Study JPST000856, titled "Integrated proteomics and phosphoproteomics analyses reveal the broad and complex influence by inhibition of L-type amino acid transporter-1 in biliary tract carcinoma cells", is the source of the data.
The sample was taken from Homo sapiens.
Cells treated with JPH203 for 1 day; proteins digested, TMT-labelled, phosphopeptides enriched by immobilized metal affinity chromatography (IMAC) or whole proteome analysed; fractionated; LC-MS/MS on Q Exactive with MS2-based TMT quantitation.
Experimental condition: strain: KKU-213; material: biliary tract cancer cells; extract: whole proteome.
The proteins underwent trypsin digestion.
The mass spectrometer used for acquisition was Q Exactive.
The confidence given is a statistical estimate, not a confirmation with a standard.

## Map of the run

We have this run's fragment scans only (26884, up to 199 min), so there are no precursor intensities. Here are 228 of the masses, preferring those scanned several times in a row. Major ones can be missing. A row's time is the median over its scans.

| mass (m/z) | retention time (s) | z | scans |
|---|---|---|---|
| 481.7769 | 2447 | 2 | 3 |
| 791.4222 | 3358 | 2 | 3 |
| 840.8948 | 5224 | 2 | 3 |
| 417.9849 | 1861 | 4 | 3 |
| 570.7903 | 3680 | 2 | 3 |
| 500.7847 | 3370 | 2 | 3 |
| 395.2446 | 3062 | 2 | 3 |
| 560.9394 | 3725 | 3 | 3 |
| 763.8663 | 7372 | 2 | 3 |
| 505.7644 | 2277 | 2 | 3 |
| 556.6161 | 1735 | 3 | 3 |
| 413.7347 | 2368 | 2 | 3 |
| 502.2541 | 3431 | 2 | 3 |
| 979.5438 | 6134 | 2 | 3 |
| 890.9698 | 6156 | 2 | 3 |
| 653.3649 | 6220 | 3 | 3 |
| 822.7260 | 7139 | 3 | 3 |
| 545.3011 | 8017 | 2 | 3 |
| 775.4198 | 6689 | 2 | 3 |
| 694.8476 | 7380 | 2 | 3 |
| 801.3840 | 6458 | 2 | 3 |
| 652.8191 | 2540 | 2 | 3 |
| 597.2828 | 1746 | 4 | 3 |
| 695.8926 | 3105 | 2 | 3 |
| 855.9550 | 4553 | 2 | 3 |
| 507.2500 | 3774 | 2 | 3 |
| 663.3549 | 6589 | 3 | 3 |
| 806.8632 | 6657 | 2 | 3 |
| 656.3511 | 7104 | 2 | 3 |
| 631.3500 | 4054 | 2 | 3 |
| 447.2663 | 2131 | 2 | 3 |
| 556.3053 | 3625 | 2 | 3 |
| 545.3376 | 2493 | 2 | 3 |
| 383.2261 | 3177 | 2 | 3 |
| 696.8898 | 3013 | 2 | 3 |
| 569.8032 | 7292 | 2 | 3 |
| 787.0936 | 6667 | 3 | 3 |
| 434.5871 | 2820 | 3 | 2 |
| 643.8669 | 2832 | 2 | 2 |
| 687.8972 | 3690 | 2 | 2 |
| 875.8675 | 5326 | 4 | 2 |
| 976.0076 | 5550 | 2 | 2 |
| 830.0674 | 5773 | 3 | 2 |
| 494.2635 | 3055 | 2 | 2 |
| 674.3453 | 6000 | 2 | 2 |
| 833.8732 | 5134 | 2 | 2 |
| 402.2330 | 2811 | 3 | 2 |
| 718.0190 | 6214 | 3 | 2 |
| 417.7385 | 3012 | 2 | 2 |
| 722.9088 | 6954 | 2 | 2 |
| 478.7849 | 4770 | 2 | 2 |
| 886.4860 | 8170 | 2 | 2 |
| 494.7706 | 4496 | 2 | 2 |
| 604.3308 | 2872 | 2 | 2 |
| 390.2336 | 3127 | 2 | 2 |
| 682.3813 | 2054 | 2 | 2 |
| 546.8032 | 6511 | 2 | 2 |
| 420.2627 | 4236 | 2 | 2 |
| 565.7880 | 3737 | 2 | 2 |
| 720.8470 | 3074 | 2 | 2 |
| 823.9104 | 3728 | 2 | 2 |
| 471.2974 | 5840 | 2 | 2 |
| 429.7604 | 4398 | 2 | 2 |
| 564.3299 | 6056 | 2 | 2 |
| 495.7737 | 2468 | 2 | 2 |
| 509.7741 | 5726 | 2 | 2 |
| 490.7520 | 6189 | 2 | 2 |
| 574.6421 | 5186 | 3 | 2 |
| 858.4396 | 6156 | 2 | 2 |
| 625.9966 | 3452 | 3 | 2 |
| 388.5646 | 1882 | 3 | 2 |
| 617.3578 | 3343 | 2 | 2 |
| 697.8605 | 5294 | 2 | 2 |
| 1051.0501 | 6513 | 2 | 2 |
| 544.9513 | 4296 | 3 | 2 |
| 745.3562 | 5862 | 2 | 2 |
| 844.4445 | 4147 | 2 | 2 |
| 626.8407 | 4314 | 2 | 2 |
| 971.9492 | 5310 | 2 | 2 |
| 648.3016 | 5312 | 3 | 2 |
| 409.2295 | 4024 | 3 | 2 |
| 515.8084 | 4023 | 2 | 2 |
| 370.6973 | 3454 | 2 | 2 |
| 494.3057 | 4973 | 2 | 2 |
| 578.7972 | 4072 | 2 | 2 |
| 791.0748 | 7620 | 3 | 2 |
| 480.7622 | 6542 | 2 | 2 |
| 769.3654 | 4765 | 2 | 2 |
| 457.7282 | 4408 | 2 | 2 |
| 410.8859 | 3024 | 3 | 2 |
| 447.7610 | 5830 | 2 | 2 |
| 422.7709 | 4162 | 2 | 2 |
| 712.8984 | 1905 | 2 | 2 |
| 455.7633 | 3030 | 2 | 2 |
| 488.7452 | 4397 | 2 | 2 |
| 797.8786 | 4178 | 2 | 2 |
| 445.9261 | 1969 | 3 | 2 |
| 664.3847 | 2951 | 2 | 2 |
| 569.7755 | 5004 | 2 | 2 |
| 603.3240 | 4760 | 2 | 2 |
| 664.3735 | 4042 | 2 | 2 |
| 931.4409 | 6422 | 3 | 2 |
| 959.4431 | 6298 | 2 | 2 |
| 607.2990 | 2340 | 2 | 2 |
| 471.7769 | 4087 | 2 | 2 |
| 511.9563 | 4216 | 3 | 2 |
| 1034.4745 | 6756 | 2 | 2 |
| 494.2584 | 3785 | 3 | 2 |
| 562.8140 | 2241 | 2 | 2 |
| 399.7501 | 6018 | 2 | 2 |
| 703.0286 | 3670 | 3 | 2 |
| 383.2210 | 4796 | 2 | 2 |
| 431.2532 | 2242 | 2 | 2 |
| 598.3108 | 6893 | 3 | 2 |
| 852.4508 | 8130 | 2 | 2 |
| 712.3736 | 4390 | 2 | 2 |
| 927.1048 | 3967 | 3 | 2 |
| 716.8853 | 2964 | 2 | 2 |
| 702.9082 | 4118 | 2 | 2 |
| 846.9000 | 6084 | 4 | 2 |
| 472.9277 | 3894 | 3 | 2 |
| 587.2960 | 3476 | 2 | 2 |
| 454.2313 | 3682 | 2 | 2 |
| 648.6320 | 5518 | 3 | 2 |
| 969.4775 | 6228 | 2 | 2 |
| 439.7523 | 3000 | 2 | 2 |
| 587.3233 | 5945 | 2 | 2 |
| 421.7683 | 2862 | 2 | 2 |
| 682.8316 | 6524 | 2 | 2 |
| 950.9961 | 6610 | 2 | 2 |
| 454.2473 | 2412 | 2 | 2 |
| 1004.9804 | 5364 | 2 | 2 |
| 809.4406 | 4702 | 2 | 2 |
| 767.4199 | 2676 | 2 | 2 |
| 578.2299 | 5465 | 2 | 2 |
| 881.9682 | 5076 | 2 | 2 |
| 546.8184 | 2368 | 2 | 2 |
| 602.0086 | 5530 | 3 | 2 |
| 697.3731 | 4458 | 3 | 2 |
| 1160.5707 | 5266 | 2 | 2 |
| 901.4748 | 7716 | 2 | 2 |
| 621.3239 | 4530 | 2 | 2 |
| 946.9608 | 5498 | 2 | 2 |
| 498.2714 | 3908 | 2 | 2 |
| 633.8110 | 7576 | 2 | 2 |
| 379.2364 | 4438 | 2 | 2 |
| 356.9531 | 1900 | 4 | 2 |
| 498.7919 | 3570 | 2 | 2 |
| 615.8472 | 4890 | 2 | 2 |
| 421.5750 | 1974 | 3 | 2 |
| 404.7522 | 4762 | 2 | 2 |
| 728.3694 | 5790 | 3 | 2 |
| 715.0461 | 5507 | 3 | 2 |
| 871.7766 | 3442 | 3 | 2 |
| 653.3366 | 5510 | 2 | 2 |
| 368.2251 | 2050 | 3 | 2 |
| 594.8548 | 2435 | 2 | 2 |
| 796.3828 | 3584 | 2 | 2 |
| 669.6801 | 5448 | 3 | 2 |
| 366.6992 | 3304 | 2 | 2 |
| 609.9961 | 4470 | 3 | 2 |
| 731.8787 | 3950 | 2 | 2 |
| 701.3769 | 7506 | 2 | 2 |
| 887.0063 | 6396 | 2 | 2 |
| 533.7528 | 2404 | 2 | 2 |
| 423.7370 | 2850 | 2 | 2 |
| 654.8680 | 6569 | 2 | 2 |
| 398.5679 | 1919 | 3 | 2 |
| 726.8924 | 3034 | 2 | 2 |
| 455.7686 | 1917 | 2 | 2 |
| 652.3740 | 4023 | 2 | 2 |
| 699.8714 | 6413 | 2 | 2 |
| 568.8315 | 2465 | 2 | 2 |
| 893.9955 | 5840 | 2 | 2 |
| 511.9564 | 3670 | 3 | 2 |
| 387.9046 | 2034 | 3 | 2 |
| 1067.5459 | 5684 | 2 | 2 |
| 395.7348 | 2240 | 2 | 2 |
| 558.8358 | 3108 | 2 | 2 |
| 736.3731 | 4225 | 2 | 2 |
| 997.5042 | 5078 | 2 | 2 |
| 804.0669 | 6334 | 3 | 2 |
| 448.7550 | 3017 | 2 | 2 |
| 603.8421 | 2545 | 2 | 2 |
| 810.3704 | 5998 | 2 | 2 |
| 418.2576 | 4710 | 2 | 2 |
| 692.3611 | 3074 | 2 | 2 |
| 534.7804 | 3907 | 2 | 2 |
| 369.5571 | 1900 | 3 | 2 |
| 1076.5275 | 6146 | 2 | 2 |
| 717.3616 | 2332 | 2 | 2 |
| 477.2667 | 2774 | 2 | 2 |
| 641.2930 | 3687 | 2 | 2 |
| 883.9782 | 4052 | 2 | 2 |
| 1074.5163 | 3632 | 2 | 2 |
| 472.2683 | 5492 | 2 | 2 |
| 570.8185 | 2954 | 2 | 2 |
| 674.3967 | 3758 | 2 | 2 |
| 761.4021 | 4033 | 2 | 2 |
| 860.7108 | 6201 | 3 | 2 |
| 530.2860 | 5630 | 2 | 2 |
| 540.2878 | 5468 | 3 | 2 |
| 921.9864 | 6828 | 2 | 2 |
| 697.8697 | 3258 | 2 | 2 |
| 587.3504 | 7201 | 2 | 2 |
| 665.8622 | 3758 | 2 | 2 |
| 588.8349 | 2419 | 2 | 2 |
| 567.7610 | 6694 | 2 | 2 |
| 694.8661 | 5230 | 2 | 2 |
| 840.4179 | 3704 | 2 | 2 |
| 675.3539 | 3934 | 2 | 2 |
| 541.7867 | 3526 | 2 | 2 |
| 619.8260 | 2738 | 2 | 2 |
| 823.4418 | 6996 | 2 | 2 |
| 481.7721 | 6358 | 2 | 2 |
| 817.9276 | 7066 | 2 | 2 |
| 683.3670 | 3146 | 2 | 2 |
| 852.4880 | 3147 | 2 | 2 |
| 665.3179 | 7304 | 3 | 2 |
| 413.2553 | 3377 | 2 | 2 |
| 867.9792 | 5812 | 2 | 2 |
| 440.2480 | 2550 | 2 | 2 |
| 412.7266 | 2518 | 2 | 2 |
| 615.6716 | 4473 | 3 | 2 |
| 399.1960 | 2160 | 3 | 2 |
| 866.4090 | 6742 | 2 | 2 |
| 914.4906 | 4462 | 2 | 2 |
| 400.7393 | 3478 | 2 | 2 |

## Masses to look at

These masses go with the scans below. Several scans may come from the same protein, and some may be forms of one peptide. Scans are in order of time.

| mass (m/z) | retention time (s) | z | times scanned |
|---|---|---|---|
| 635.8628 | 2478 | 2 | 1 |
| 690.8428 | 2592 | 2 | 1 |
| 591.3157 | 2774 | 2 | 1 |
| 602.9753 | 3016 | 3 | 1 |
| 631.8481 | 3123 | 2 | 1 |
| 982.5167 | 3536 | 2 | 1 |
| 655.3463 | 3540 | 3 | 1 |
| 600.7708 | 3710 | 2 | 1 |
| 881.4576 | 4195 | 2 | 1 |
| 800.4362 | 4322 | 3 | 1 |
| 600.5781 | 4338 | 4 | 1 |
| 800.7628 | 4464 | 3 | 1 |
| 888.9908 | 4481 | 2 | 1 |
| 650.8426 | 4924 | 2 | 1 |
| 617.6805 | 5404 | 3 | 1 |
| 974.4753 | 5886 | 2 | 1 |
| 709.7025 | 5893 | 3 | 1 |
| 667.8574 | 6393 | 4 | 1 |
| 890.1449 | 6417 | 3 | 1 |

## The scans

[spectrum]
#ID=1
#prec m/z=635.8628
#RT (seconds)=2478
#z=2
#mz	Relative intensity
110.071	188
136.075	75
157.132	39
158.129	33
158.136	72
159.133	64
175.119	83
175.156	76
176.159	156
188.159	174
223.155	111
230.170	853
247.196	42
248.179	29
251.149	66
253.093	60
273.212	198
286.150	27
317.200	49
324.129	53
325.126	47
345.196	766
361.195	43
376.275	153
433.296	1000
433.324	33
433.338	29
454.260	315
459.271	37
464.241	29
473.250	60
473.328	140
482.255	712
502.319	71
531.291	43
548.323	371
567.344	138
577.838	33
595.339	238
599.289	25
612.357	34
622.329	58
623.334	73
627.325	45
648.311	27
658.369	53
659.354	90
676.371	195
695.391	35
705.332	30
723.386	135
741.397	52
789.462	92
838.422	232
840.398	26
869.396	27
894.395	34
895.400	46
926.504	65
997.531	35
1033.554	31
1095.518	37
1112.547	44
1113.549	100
Fragment ions:
y1 +K[TMT6plex]	376.275
y2 +G	433.296
y3 +N[Deamidated]	548.323
y5 +IQ	789.462
b1 +[TMT6plex]-D	345.196
b2 +H	482.255
b3 +I	595.339
b5 +QN[Deamidated]	838.422
y3-NH3	531.291
y4-H2O	658.369
y4-NH3	659.354
b2-H2O	464.241
a1	317.200
a2	454.260
a3	567.344
internal-HI-CO	223.155
internal-HI	251.149
H immonium	110.071
cleaved tag	230.170
First choice: [TMT6plex]-DHIQN[Deamidated]GK[TMT6plex] - firm
Source protein: Nucleolar RNA helicase 2 (DDX21, Q9NR30)

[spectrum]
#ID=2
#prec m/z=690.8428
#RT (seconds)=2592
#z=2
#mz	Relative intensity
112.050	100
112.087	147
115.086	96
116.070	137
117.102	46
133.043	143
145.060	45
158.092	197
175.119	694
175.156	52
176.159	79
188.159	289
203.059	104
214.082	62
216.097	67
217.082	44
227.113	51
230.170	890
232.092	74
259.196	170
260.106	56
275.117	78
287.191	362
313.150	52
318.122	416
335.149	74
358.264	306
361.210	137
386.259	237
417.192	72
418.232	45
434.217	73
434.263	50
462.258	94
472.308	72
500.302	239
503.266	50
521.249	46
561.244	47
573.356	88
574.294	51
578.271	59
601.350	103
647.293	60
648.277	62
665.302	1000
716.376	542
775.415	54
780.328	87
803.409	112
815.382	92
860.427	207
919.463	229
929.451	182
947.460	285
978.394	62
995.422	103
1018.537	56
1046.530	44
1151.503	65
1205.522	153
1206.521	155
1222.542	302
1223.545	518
Fragment ions:
y1 +R	175.119
y2 +C[Carbamidomethyl]	335.149
y3 +V	434.217
y4 +S	521.249
y5 +G	578.271
y6 +S	665.302
y7 +D	780.328
y9 +NT	995.422
b1 +[TMT6plex]-G	287.191
b2 +V	386.259
b3 +N	500.302
b4 +T	601.350
b5 +D	716.376
b6 +S	803.409
b7 +G	860.427
b8 +S	947.460
b9 +V	1046.530
y1-NH3	158.092
y2-NH3	318.122
y3-NH3	417.192
y5-NH3	561.244
y6-H2O	647.293
y6-NH3	648.277
y9-NH3	978.394
b8-H2O	929.451
a1	259.196
a2	358.264
a3	472.308
a4	573.356
a6	775.415
a8	919.463
a9	1018.537
internal-SG	145.060
internal-SGS-H2O	214.082
internal-NT	216.097
internal-TD	217.082
internal-SGS	232.092
internal-VC[Carbamidomethyl]	260.106
R-NH3 immonium	112.087
C(cam) immonium	133.043
cleaved tag	230.170
First choice: [TMT6plex]-GVNTDSGSVC[Carbamidomethyl]R - firm
Source protein: Xaa-Pro dipeptidase (PEPD, P12955)

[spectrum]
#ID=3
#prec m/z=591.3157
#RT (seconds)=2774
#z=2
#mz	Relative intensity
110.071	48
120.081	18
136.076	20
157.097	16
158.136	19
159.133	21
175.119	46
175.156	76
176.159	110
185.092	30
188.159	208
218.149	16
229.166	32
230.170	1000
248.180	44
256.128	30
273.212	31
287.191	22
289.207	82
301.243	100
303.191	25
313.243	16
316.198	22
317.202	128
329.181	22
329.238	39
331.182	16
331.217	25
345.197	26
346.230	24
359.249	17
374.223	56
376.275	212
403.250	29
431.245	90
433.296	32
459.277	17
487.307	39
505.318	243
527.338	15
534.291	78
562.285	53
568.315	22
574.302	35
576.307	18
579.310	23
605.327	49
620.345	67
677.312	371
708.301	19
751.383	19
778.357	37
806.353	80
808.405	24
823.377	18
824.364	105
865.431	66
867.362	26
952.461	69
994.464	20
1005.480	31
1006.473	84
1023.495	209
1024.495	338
Fragment ions:
y1 +K[TMT6plex]	376.275
y2 +E	505.318
y3 +D	620.345
y4 +M	751.383
y5 +G	808.405
y6 +G	865.431
b1 +[TMT6plex]-S	317.202
b2 +G	374.223
b3 +G	431.245
b4 +M	562.285
b5 +D	677.312
b6 +E	806.353
y1-NH3	359.249
y2-H2O	487.307
a1	289.207
a2	346.230
a3	403.250
a4	534.291
a6	778.357
cleaved tag	230.170
First choice: [TMT6plex]-SGGMDEK[TMT6plex] - firm
Source protein: Leukocyte surface antigen CD47 (CD47, Q08722)

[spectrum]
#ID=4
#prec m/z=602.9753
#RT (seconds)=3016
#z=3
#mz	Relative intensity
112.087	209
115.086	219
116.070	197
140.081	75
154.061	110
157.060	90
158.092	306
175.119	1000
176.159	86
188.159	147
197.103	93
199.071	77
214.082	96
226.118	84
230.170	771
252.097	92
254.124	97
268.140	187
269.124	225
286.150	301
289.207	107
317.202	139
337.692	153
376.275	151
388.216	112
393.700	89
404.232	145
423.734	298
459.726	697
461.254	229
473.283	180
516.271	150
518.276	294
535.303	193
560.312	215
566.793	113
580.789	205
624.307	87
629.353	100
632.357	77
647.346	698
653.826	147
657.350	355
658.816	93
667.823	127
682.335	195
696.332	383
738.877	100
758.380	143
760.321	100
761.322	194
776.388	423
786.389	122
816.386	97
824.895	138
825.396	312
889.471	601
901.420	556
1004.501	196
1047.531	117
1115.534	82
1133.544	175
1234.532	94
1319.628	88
Fragment ions:
y1 +R	175.119
y4 +GLQ	473.283
y5 +S	560.312
y6 +S	647.346
y7 +E	776.388
y8 +L	889.471
y9 +D	1004.501
y10 +E	1133.544
b1 +[TMT6plex]-S	317.202
b2 +S	404.232
b3 +G	461.254
b4 +G	518.276
b5²⁺ +R	337.692
b7²⁺ +ED	459.726
b8²⁺ +L	516.271
b9²⁺ +E	580.789
b10²⁺ +S	624.307
b11²⁺ +S	667.823
b12²⁺ +G	696.332
y1-NH3	158.092
y2-NH3	286.150
y7-H2O	758.380
y10-H2O	1115.534
b5-NH3	657.350
b6-NH3	786.389
b6-NH3²⁺	393.700
b7-NH3	901.420
b11-H2O²⁺	658.816
a1	289.207
R-NH3 immonium	112.087
cleaved tag	230.170
First choice: [TMT6plex]-SSGGREDLESSGLQR - firm
Source protein: Jupiter microtubule associated homolog 1 (JPT1, Q9UK76)

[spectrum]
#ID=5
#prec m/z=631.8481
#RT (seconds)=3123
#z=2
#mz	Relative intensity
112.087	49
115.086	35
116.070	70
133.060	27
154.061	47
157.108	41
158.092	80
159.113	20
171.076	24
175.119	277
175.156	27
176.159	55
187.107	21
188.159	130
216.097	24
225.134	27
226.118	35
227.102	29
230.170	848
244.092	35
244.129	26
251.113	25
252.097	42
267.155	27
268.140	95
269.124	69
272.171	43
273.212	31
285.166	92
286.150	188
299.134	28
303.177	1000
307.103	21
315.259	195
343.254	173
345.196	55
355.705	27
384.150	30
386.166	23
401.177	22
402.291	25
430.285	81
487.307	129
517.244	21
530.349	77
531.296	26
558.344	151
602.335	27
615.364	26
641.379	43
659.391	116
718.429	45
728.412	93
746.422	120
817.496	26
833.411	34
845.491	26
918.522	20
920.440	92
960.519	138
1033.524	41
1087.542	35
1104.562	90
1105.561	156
Fragment ions:
y1 +R	175.119
y2 +Q	303.177
y8	833.411
y9 +S	920.440
b1 +[TMT6plex]-I	343.254
b2 +S	430.285
b3 +G	487.307
b4 +A	558.344
b5 +T	659.391
b6 +S	746.422
b7 +V	845.491
b8 +D	960.519
y1-H2O	157.108
y1-NH3	158.092
y2-H2O	285.166
y2-NH3	286.150
y3-NH3	401.177
b5-H2O	641.379
b6-H2O	728.412
a1	315.259
a2	402.291
a4	530.349
a6	718.429
a7	817.496
internal-SV-CO	159.113
internal-SV	187.107
internal-SGA	216.097
internal-DQ	244.092
R-NH3 immonium	112.087
cleaved tag	230.170
First choice: [TMT6plex]-ISGATSVDQR - firm
Source protein: Nucleolar RNA helicase 2 (DDX21, Q9NR30)

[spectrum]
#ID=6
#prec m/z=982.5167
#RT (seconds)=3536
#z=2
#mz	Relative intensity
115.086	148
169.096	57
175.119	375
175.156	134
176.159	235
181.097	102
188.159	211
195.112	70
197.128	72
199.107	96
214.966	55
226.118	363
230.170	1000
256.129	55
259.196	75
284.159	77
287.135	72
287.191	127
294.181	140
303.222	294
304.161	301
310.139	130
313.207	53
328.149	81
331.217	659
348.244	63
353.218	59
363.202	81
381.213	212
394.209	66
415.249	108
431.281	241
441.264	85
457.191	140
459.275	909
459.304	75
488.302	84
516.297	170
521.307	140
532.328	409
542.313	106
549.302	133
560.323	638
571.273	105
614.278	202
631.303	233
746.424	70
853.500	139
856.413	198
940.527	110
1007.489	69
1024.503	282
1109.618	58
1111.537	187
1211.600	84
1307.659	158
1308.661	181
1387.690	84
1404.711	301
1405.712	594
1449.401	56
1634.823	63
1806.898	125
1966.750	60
Fragment ions:
y1 +R	175.119
y2 +E	304.161
y5 +PTE	631.303
y7 +PQ	856.413
y9 +PA	1024.503
y10 +S	1111.537
y12 +PV	1307.659
y13 +P	1404.711
b1 +[TMT6plex]-T	331.217
b2 +Q	459.275
b3 +T	560.323
b6 +PPV	853.500
b7 +S	940.527
y2-NH3	287.135
y5-NH3	614.278
y13-NH3	1387.690
b2-H2O	441.264
b3-H2O	542.313
a1	303.222
a2	431.281
a3	532.328
internal-PA	169.096
internal-TP-H2O	181.097
internal-PP	195.112
internal-PV	197.128
internal-TP	199.107
internal-PQ	226.118
internal-SPA	256.129
internal-PVS	284.159
internal-PPV	294.181
internal-PTE-H2O	310.139
internal-PTE	328.149
internal-PPVS	381.213
internal-PAPQ	394.209
internal-PTEE	457.191
internal-PPVSPA	549.302
cleaved tag	230.170
y12 isotope	1308.661
First choice: [TMT6plex]-TQTPPVSPAPQPTEER - firm
Source protein: Src substrate cortactin (CTTN, Q14247)

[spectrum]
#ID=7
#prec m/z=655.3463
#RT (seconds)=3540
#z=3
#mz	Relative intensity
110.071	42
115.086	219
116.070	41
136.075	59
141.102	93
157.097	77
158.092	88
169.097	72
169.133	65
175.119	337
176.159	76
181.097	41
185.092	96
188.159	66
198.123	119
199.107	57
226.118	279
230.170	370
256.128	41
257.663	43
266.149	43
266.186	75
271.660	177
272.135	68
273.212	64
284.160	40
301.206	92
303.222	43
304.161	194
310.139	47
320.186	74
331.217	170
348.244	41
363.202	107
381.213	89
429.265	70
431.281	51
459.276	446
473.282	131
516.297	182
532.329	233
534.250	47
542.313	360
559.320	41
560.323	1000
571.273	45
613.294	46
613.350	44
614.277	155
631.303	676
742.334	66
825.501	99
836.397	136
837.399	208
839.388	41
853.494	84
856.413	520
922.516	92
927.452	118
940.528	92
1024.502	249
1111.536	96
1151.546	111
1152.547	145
Same neutral mass as scan 6, at another charge and at about the same time. Recurring here: that scan's b6, b7, y1, y2, y5, y7, y9 and y10.
Fragment ions:
y1 +R	175.119
y2 +E	304.161
y4 +TE	534.250
y5 +P	631.303
y7 +PQ	856.413
y8 +A	927.452
y9 +P	1024.502
y10 +S	1111.536
b1 +[TMT6plex]-T	331.217
b2 +Q	459.276
b3 +T	560.323
b6 +PPV	853.494
b7 +S	940.528
y1-NH3	158.092
y5-H2O	613.294
y5-NH3	614.277
y6-NH3	742.334
y7-NH3	839.388
b3-H2O	542.313
b7-H2O	922.516
a1	303.222
a2	431.281
a3	532.329
a6	825.501
internal-PA-CO	141.102
internal-SP-CO	157.097
internal-PA	169.097
internal-TP-H2O	181.097
internal-SP	185.092
internal-PQ-CO	198.123
internal-TP	199.107
internal-PQ	226.118
internal-SPA	256.128
internal-PAP	266.149
internal-PVS	284.160
internal-PPVS	381.213
cleaved tag	230.170
First choice: [TMT6plex]-TQTPPVSPAPQPTEER - firm
Source protein: Src substrate cortactin (CTTN, Q14247)

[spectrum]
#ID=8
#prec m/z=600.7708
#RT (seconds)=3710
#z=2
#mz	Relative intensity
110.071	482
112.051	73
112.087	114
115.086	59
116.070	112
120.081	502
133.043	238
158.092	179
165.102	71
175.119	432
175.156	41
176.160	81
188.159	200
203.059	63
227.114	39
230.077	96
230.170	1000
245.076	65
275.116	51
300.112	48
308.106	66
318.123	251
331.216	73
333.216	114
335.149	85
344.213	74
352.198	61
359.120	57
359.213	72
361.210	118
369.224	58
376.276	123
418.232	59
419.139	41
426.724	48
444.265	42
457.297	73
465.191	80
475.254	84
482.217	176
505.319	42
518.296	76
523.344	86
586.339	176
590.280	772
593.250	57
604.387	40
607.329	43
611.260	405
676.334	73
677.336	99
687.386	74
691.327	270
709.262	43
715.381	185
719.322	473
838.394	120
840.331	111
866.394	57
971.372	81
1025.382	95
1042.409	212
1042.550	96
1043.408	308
Fragment ions:
y1 +R	175.119
y2 +C[Carbamidomethyl]	335.149
y3 +F	482.217
y4 +E	611.260
y7 +GGD	840.331
b1 +[TMT6plex]-M	361.210
b2 +G	418.232
b3 +G	475.254
b4 +D	590.280
b5 +E	719.322
b6 +F	866.394
y1-NH3	158.092
y2-NH3	318.123
y3-NH3	465.191
y4-H2O	593.250
y5-NH3	709.262
a1	333.216
a5	691.327
a6	838.394
internal-GGD	230.077
internal-DE	245.076
internal-FC[Carbamidomethyl]	308.106
internal-GGDE	359.120
R-NH3 immonium	112.087
F immonium	120.081
C(cam) immonium	133.043
cleaved tag	230.170
First choice: [TMT6plex]-MGGDEFC[Carbamidomethyl]R - firm
Source protein: Atlastin-2 (ATL2, Q8NHH9)

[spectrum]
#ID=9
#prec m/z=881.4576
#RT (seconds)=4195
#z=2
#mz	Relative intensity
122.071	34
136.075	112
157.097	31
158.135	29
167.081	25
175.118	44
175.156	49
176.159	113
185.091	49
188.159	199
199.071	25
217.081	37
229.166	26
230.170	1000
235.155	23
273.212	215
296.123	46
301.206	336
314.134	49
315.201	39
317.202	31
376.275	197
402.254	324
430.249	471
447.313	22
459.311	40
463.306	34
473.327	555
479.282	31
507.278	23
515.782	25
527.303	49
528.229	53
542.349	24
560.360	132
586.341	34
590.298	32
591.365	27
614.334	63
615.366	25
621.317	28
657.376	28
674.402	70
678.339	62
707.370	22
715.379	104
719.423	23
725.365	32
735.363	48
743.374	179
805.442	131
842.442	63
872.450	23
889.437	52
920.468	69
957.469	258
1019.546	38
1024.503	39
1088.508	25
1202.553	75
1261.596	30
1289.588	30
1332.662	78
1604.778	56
Fragment ions:
y1 +K[TMT6plex]	376.275
y2 +P	473.327
y3 +S	560.360
y4 +N	674.402
y5 +M	805.442
y6 +D	920.468
y7 +V	1019.546
y10 +PSE	1332.662
b1 +[TMT6plex]-A	301.206
b2 +E	430.249
b3 +P	527.303
b4 +S	614.334
b5 +E	743.374
b6 +V	842.442
b7 +D	957.469
b8 +M	1088.508
b9 +N	1202.553
b10 +S	1289.588
y3-H2O	542.349
y4-NH3	657.376
b5-H2O	725.365
a1	273.212
a2	402.254
a4	586.341
a5	715.379
a10	1261.596
precursor-H2O²⁺	872.450
internal-PS-CO	157.097
internal-PS-H2O	167.081
internal-PS	185.091
internal-SE-H2O	199.071
internal-SE	217.081
internal-EPS-H2O	296.123
internal-EPS	314.134
internal-PSEVD	528.229
cleaved tag	230.170
First choice: [TMT6plex]-AEPSEVDMNSPK[TMT6plex] - firm
Source protein: Nucleolar RNA helicase 2 (DDX21, Q9NR30)

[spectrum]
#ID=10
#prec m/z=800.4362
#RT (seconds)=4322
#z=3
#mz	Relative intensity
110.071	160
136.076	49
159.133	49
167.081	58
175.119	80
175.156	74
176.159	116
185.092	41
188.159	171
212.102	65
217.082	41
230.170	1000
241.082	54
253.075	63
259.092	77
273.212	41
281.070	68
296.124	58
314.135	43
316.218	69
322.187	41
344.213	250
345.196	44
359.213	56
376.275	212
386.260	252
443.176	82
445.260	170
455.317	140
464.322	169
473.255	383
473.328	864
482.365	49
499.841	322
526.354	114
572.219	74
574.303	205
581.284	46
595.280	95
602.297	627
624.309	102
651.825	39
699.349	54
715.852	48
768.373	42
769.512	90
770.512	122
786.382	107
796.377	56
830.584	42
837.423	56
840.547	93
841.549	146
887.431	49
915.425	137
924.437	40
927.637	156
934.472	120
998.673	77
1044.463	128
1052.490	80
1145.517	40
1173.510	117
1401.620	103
Fragment ions:
y1 +K[TMT6plex]	376.275
y2 +P	473.328
y3 +K[TMT6plex]	830.584
y4 +P	927.637
y4²⁺	464.322
y5 +A	998.673
y5²⁺	499.841
b1 +[TMT6plex]-N	344.213
b2 +E	473.255
b3 +E	602.297
b4 +P	699.349
b5 +S	786.382
b6 +E	915.425
b7 +E	1044.463
b8 +E	1173.510
b10 +ID	1401.620
y2-H2O	455.317
b5-H2O	768.373
a1	316.218
a2	445.260
a3	574.303
a6	887.431
a8	1145.517
internal-PS-H2O	167.081
internal-PS	185.092
internal-SE	217.082
internal-EE-H2O	241.082
internal-EE	259.092
internal-EPS-H2O	296.124
internal-EPS	314.135
internal-EEPS	443.176
internal-APK[TMT6plex]	526.354
internal-PSEEE	572.219
cleaved tag	230.170
First choice: [TMT6plex]-NEEPSEEEIDAPK[TMT6plex]PK[TMT6plex] - firm
Source protein: Nucleolar RNA helicase 2 (DDX21, Q9NR30)

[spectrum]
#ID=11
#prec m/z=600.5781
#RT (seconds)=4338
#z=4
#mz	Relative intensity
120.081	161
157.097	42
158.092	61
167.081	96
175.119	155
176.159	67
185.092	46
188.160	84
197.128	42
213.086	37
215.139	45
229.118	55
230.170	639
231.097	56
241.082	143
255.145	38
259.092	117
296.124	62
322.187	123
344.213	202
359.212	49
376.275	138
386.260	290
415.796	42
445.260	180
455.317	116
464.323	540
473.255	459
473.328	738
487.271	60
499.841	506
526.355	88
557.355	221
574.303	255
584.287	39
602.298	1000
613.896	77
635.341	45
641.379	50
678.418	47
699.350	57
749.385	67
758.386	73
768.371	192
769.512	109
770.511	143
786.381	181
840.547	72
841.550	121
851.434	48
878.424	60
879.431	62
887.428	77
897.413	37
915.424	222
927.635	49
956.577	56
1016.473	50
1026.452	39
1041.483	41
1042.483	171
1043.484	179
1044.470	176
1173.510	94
The same neutral mass as scan 10, at another charge and at about the same time. Recurring here: that scan's b6, b7, b8, y1, y2, y4, y4²⁺ and y5²⁺.
Fragment ions:
y1 +K[TMT6plex]	376.275
y2 +P	473.328
y3²⁺ +K[TMT6plex]	415.796
y4 +P	927.635
y4²⁺	464.323
y5²⁺ +A	499.841
y6²⁺ +D	557.355
y7²⁺ +I	613.896
y8²⁺ +E	678.418
b1 +[TMT6plex]-N	344.213
b2 +E	473.255
b3 +E	602.298
b4 +P	699.350
b5 +S	786.381
b6 +E	915.424
b7 +E	1044.470
b8 +E	1173.510
y2-H2O	455.317
b3-H2O	584.287
b5-H2O	768.371
b6-H2O	897.413
b7-H2O	1026.452
a2	445.260
a3	574.303
a5	758.386
a6	887.428
a7	1016.473
internal-PS-CO	157.097
internal-PS-H2O	167.081
internal-PS	185.092
internal-ID	229.118
internal-EE-CO	231.097
internal-EE-H2O	241.082
internal-EE	259.092
internal-APK[TMT6plex]	526.355
internal-DAPK[TMT6plex]	641.379
cleaved tag	230.170
First choice: [TMT6plex]-NEEPSEEEIDAPK[TMT6plex]PK[TMT6plex] - firm
Source protein: Nucleolar RNA helicase 2 (DDX21, Q9NR30)

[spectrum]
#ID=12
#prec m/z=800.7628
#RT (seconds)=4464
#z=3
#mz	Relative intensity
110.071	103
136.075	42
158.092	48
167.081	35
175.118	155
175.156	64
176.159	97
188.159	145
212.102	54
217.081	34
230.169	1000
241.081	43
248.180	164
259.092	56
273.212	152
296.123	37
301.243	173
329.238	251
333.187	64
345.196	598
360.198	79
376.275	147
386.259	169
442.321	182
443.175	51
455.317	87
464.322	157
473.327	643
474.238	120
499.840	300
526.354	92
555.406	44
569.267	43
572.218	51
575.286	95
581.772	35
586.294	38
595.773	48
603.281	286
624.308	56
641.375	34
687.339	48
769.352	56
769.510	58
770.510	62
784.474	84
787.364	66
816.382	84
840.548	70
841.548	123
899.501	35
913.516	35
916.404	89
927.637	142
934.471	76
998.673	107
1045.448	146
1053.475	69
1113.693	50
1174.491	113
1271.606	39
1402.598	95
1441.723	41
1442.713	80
Relative to scan 10, this peptide measures about 0.98 Da heavier. Shared peaks include that scan's y1, y2, y4, y4²⁺, y5 and y5²⁺. Shifted by that mass: that scan's b1 to 345.196, b2 to 474.238, b3 to 603.281, b5 to 787.364, b6 to 916.404.
Fragment ions:
y1 +K[TMT6plex]	376.275
y2 +P	473.327
y4 +PK[TMT6plex]	927.637
y4²⁺	464.322
y5 +A	998.673
y5²⁺	499.840
y6 +D	1113.693
y12²⁺	899.501
b1 +[TMT6plex]-N[Deamidated]	345.196
b2 +E	474.238
b3 +E	603.281
b5 +PS	787.364
b6 +E	916.404
b7 +E	1045.448
b8 +E	1174.491
b10 +ID	1402.598
y2-H2O	455.317
b5-H2O	769.352
a3	575.286
internal-SE	217.081
internal-EE-H2O	241.081
internal-EE	259.092
internal-EEPS	443.175
internal-APK[TMT6plex]	526.354
internal-PSEEE	572.218
internal-DAPK[TMT6plex]	641.375
cleaved tag	230.169
First choice: [TMT6plex]-N[Deamidated]EEPSEEEIDAPK[TMT6plex]PK[TMT6plex] - firm
Source protein: Nucleolar RNA helicase 2 (DDX21, Q9NR30)

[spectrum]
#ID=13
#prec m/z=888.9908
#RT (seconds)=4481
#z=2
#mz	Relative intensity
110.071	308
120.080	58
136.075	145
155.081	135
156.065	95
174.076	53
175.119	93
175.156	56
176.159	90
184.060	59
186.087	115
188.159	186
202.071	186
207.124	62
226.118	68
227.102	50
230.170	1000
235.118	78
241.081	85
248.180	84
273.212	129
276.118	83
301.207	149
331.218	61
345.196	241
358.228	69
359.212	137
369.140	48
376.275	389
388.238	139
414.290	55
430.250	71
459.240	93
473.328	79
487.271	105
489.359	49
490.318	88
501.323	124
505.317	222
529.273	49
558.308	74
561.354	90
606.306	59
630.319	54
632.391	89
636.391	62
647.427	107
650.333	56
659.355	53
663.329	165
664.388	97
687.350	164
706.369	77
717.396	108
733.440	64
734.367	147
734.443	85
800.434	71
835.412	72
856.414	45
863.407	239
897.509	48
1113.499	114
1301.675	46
Fragment ions:
y1 +K[TMT6plex]	376.275
y2 +I	489.359
y4 +SA	647.427
b1 +[TMT6plex]-E	359.212
b2 +A	430.250
b3 +Q	558.308
b4 +E	687.350
b5 +L	800.434
a1	331.218
a4	659.355
cleaved tag	230.170
First choice: [TMT6plex]-EAQELSQN[Deamidated]SAIK[TMT6plex] - fair; [TMT6plex]-EAQELSQ[Deamidated]NSAIK[TMT6plex] - speculative
Too few site-determining ions to place the modification firmly.
Source protein: Nucleolar RNA helicase 2 (DDX21, Q9NR30)

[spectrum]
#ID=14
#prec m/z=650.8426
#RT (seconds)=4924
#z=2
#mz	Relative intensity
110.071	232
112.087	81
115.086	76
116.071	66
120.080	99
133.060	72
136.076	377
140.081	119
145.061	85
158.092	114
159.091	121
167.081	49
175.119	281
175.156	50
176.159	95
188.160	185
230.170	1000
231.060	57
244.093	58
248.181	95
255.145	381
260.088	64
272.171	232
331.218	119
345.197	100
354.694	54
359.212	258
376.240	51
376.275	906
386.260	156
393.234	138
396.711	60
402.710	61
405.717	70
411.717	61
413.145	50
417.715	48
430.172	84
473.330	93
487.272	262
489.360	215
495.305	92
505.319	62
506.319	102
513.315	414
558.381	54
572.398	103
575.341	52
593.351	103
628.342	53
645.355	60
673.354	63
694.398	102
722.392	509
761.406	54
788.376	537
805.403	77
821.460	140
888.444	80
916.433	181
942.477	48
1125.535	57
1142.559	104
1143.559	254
Fragment ions:
y1 +R	175.119
y2 +P	272.171
y4 +QL	513.315
y5 +D	628.342
y7 +QW	942.477
b1 +[TMT6plex]-E	359.212
b2 +Q	487.272
b3 +W	673.354
b4 +D	788.376
b5 +Q	916.433
y1-NH3	158.092
y2-NH3	255.145
y4-H2O	495.305
a1	331.218
a3	645.355
a5	888.444
internal-QWD	430.172
R-NH3 immonium	112.087
W immonium	159.091
cleaved tag	230.170
First choice: [TMT6plex]-EQWDQLPR - good
Source protein: Ubiquitin conjugation factor E4 B (UBE4B, O95155)

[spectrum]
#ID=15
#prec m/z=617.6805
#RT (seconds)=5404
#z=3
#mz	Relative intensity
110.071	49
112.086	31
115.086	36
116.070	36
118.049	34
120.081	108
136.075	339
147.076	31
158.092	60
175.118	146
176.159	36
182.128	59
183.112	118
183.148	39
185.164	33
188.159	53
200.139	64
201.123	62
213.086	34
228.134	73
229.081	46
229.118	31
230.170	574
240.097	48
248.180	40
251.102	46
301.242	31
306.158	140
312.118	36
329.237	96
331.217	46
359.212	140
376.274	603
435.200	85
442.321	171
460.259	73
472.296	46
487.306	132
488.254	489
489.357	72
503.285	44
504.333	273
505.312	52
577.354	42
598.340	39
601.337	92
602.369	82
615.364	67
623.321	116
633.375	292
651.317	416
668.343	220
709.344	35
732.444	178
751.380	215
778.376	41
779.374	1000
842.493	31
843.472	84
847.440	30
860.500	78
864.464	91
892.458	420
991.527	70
Fragment ions:
y1 +K[TMT6plex]	376.274
y2 +Q	504.333
y3 +E	633.375
y4 +V	732.444
y5 +Q	860.500
b1 +[TMT6plex]-E	359.212
b2 +E	488.254
b3 +Y	651.317
b4 +Q	779.374
b5 +L	892.458
b6 +V	991.527
y2-NH3	487.306
y3-H2O	615.364
y5-H2O	842.493
y5-NH3	843.472
a1	331.217
a2	460.259
a3	623.321
a4	751.380
a5	864.464
internal-VQ-CO	200.139
internal-VE-CO	201.123
internal-VQ	228.134
internal-VE	229.118
Y immonium	136.075
cleaved tag	230.170
First choice: [TMT6plex]-EEYQLVQVEQK[TMT6plex] - firm
Source protein: Nucleolar RNA helicase 2 (DDX21, Q9NR30)

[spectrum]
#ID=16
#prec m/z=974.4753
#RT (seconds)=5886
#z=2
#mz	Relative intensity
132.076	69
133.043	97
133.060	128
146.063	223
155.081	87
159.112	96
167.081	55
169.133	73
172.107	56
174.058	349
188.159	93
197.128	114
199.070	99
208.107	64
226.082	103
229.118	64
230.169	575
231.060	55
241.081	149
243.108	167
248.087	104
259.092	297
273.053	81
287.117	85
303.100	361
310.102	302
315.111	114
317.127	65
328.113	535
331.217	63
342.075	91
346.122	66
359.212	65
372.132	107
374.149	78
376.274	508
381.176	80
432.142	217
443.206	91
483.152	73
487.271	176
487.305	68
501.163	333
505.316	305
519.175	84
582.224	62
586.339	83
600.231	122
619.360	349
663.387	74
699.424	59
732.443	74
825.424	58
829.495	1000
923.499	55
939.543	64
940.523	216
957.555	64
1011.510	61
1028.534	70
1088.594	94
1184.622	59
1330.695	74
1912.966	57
Fragment ions:
y1 +K[TMT6plex]	376.274
y2 +E	505.316
y3 +N	619.360
y4 +L	732.443
y5 +P	829.495
y6 +Q	957.555
y7 +M	1088.594
y9 +NQ	1330.695
b1 +[Acetyl]-M	174.058
b2 +E	303.100
b3 +E	432.142
b4 +S	519.175
y2-H2O	487.305
y6-H2O	939.543
y6-NH3	940.523
b4-H2O	501.163
b5-H2O	600.231
a1	146.063
internal-EE-H2O	241.081
internal-NQ	243.108
internal-EE	259.092
internal-EES-H2O	328.113
internal-EES	346.122
internal-NQM	374.149
cleaved tag	230.169
First choice: [Acetyl]-MEESVNQMQPLNEK[TMT6plex] - firm
Source protein: RNA-binding protein RO60 (RO60, P10155)

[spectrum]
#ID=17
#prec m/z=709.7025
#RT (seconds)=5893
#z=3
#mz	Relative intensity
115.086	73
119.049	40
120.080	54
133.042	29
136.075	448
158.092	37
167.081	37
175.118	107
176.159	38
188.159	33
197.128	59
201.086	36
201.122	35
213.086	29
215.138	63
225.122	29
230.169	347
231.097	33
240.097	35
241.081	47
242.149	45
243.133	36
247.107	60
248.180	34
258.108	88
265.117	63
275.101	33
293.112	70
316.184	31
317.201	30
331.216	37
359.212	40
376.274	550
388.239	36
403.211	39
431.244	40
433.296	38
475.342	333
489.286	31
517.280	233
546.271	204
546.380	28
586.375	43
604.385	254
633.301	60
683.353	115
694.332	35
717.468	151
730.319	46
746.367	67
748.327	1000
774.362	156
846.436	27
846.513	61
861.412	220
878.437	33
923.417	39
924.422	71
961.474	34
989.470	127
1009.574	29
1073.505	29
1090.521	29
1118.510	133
Fragment ions:
y1 +K[TMT6plex]	376.274
y2 +V	475.342
y3 +E	604.385
y4 +L	717.468
y5 +E	846.513
y6 +Y	1009.574
b1 +[TMT6plex]-S	317.201
b2 +N	431.244
b3 +D	546.271
b4 +S	633.301
b5 +D	748.327
b6 +L	861.412
b7 +Q	989.470
b8 +E	1118.510
y3-H2O	586.375
b5-H2O	730.319
a7	961.474
a8	1090.521
internal-EL-CO	215.138
internal-EL-H2O	225.122
internal-QE-H2O	240.097
internal-LQ	242.149
internal-EL	243.133
internal-QE	258.108
internal-EY-CO	265.117
internal-EY-H2O	275.101
internal-EY	293.112
Y immonium	136.075
cleaved tag	230.169
First choice: [TMT6plex]-SNDSDLQEYELEVK[TMT6plex] - firm
Source protein: Fibronectin type III domain-containing protein 3B (FNDC3B, Q53EP0)

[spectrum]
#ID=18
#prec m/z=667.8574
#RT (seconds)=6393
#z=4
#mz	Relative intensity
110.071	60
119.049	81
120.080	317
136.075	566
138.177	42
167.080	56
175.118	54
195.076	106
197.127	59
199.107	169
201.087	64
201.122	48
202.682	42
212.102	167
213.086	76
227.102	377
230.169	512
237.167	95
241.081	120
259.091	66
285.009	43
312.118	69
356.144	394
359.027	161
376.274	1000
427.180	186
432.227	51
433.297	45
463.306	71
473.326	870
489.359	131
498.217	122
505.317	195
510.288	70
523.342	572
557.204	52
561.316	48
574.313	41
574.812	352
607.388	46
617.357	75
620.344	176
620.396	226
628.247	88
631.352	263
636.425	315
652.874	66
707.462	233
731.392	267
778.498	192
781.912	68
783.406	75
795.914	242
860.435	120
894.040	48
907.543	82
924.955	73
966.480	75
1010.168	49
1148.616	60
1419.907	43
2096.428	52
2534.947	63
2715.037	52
Fragment ions:
y1 +K[TMT6plex]	376.274
y2 +P	473.326
y2²⁺	237.167
y3 +F	620.396
b2 +[TMT6plex]-SD	432.227
b5²⁺ +K[TMT6plex]TE	510.288
b6 +E	1148.616
b6²⁺	574.812
b7²⁺ +I	631.352
b9²⁺ +AE	731.392
b10²⁺ +E	795.914
b11²⁺ +E	860.435
b12²⁺ +E	924.955
b13-H2O²⁺	966.480
F immonium	120.080
cleaved tag	230.169
First choice: [TMT6plex]-SDK[TMT6plex]TEEIAEEEETVFPK[TMT6plex] - firm
Source protein: Nucleolar RNA helicase 2 (DDX21, Q9NR30)

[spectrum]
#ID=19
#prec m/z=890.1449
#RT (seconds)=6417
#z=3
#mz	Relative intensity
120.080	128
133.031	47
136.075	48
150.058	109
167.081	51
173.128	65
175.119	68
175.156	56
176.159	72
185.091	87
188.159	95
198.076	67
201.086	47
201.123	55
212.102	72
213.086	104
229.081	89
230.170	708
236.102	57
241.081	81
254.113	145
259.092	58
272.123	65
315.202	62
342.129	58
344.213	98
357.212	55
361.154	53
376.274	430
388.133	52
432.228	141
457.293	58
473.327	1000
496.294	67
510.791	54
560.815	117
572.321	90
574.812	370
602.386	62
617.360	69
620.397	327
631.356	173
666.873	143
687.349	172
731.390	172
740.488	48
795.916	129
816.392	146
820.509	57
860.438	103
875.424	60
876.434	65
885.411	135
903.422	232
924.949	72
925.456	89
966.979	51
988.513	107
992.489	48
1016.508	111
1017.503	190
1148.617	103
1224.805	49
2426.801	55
Same neutral mass as scan 18, at another charge and at about the same time. The peaks in common include scan 18's b7²⁺, b9²⁺, b10²⁺, b11²⁺, b12²⁺, y1, y2 and y3.
Fragment ions:
y1 +K[TMT6plex]	376.274
y2 +P	473.327
y3 +F	620.397
y5 +TV	820.509
b2 +[TMT6plex]-SD	432.228
b6	1148.617
b6²⁺	574.812
b7²⁺ +I	631.356
b8²⁺ +A	666.873
b9²⁺ +E	731.390
b10²⁺ +E	795.916
b11²⁺ +E	860.438
b12²⁺ +E	924.949
y3-H2O	602.386
b13-NH3²⁺	966.979
b14-NH3²⁺	1016.508
internal-TV-CO	173.128
internal-AE	201.086
internal-TV	201.123
internal-EE-H2O	241.081
internal-EE	259.092
internal-EEE	388.133
F immonium	120.080
cleaved tag	230.170
b12²⁺ isotope	925.456
First choice: [TMT6plex]-SDK[TMT6plex]TEEIAEEEETVFPK[TMT6plex] - firm
Source protein: Nucleolar RNA helicase 2 (DDX21, Q9NR30)

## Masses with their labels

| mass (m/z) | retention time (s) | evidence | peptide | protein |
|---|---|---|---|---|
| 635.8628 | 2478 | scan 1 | [TMT6plex]-DHIQN[Deamidated]GK[TMT6plex] | DDX21 |
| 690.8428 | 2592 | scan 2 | [TMT6plex]-GVNTDSGSVC[Carbamidomethyl]R | PEPD |
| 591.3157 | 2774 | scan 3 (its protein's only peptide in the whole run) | [TMT6plex]-SGGMDEK[TMT6plex] | CD47 (rests on one peptide) |
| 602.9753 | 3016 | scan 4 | [TMT6plex]-SSGGREDLESSGLQR | JPT1 |
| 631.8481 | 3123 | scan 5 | [TMT6plex]-ISGATSVDQR | DDX21 |
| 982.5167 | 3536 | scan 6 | [TMT6plex]-TQTPPVSPAPQPTEER | CTTN |
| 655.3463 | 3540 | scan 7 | [TMT6plex]-TQTPPVSPAPQPTEER | CTTN |
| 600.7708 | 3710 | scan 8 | [TMT6plex]-MGGDEFC[Carbamidomethyl]R | ATL2 |
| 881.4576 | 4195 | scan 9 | [TMT6plex]-AEPSEVDMNSPK[TMT6plex] | DDX21 |
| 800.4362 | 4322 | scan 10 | [TMT6plex]-NEEPSEEEIDAPK[TMT6plex]PK[TMT6plex] | DDX21 |
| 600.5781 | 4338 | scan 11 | [TMT6plex]-NEEPSEEEIDAPK[TMT6plex]PK[TMT6plex] | DDX21 |
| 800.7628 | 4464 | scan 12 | [TMT6plex]-N[Deamidated]EEPSEEEIDAPK[TMT6plex]PK[TMT6plex] | DDX21 |
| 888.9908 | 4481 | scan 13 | [TMT6plex]-EAQELSQN[Deamidated]SAIK[TMT6plex] (site uncertain) | DDX21 |
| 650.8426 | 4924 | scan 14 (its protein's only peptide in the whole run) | [TMT6plex]-EQWDQLPR | UBE4B (rests on one peptide) |
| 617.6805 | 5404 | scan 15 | [TMT6plex]-EEYQLVQVEQK[TMT6plex] | DDX21 |
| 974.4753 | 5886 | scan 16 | [Acetyl]-MEESVNQMQPLNEK[TMT6plex] | RO60 |
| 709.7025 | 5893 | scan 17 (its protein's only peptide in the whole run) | [TMT6plex]-SNDSDLQEYELEVK[TMT6plex] | FNDC3B (rests on one peptide) |
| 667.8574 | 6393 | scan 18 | [TMT6plex]-SDK[TMT6plex]TEEIAEEEETVFPK[TMT6plex] | DDX21 |
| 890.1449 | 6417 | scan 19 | [TMT6plex]-SDK[TMT6plex]TEEIAEEEETVFPK[TMT6plex] | DDX21 |

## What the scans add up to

- Scans 1, 5, 9, 10, 11, 12, 13, 15, 18 and 19: 7 peptides of Nucleolar RNA helicase 2 (DDX21, Q9NR30). These scans cover residues 38-54, 62-73, 117-131, 321-327, 450-461, 545-555 and 618-627 of its 783 residues.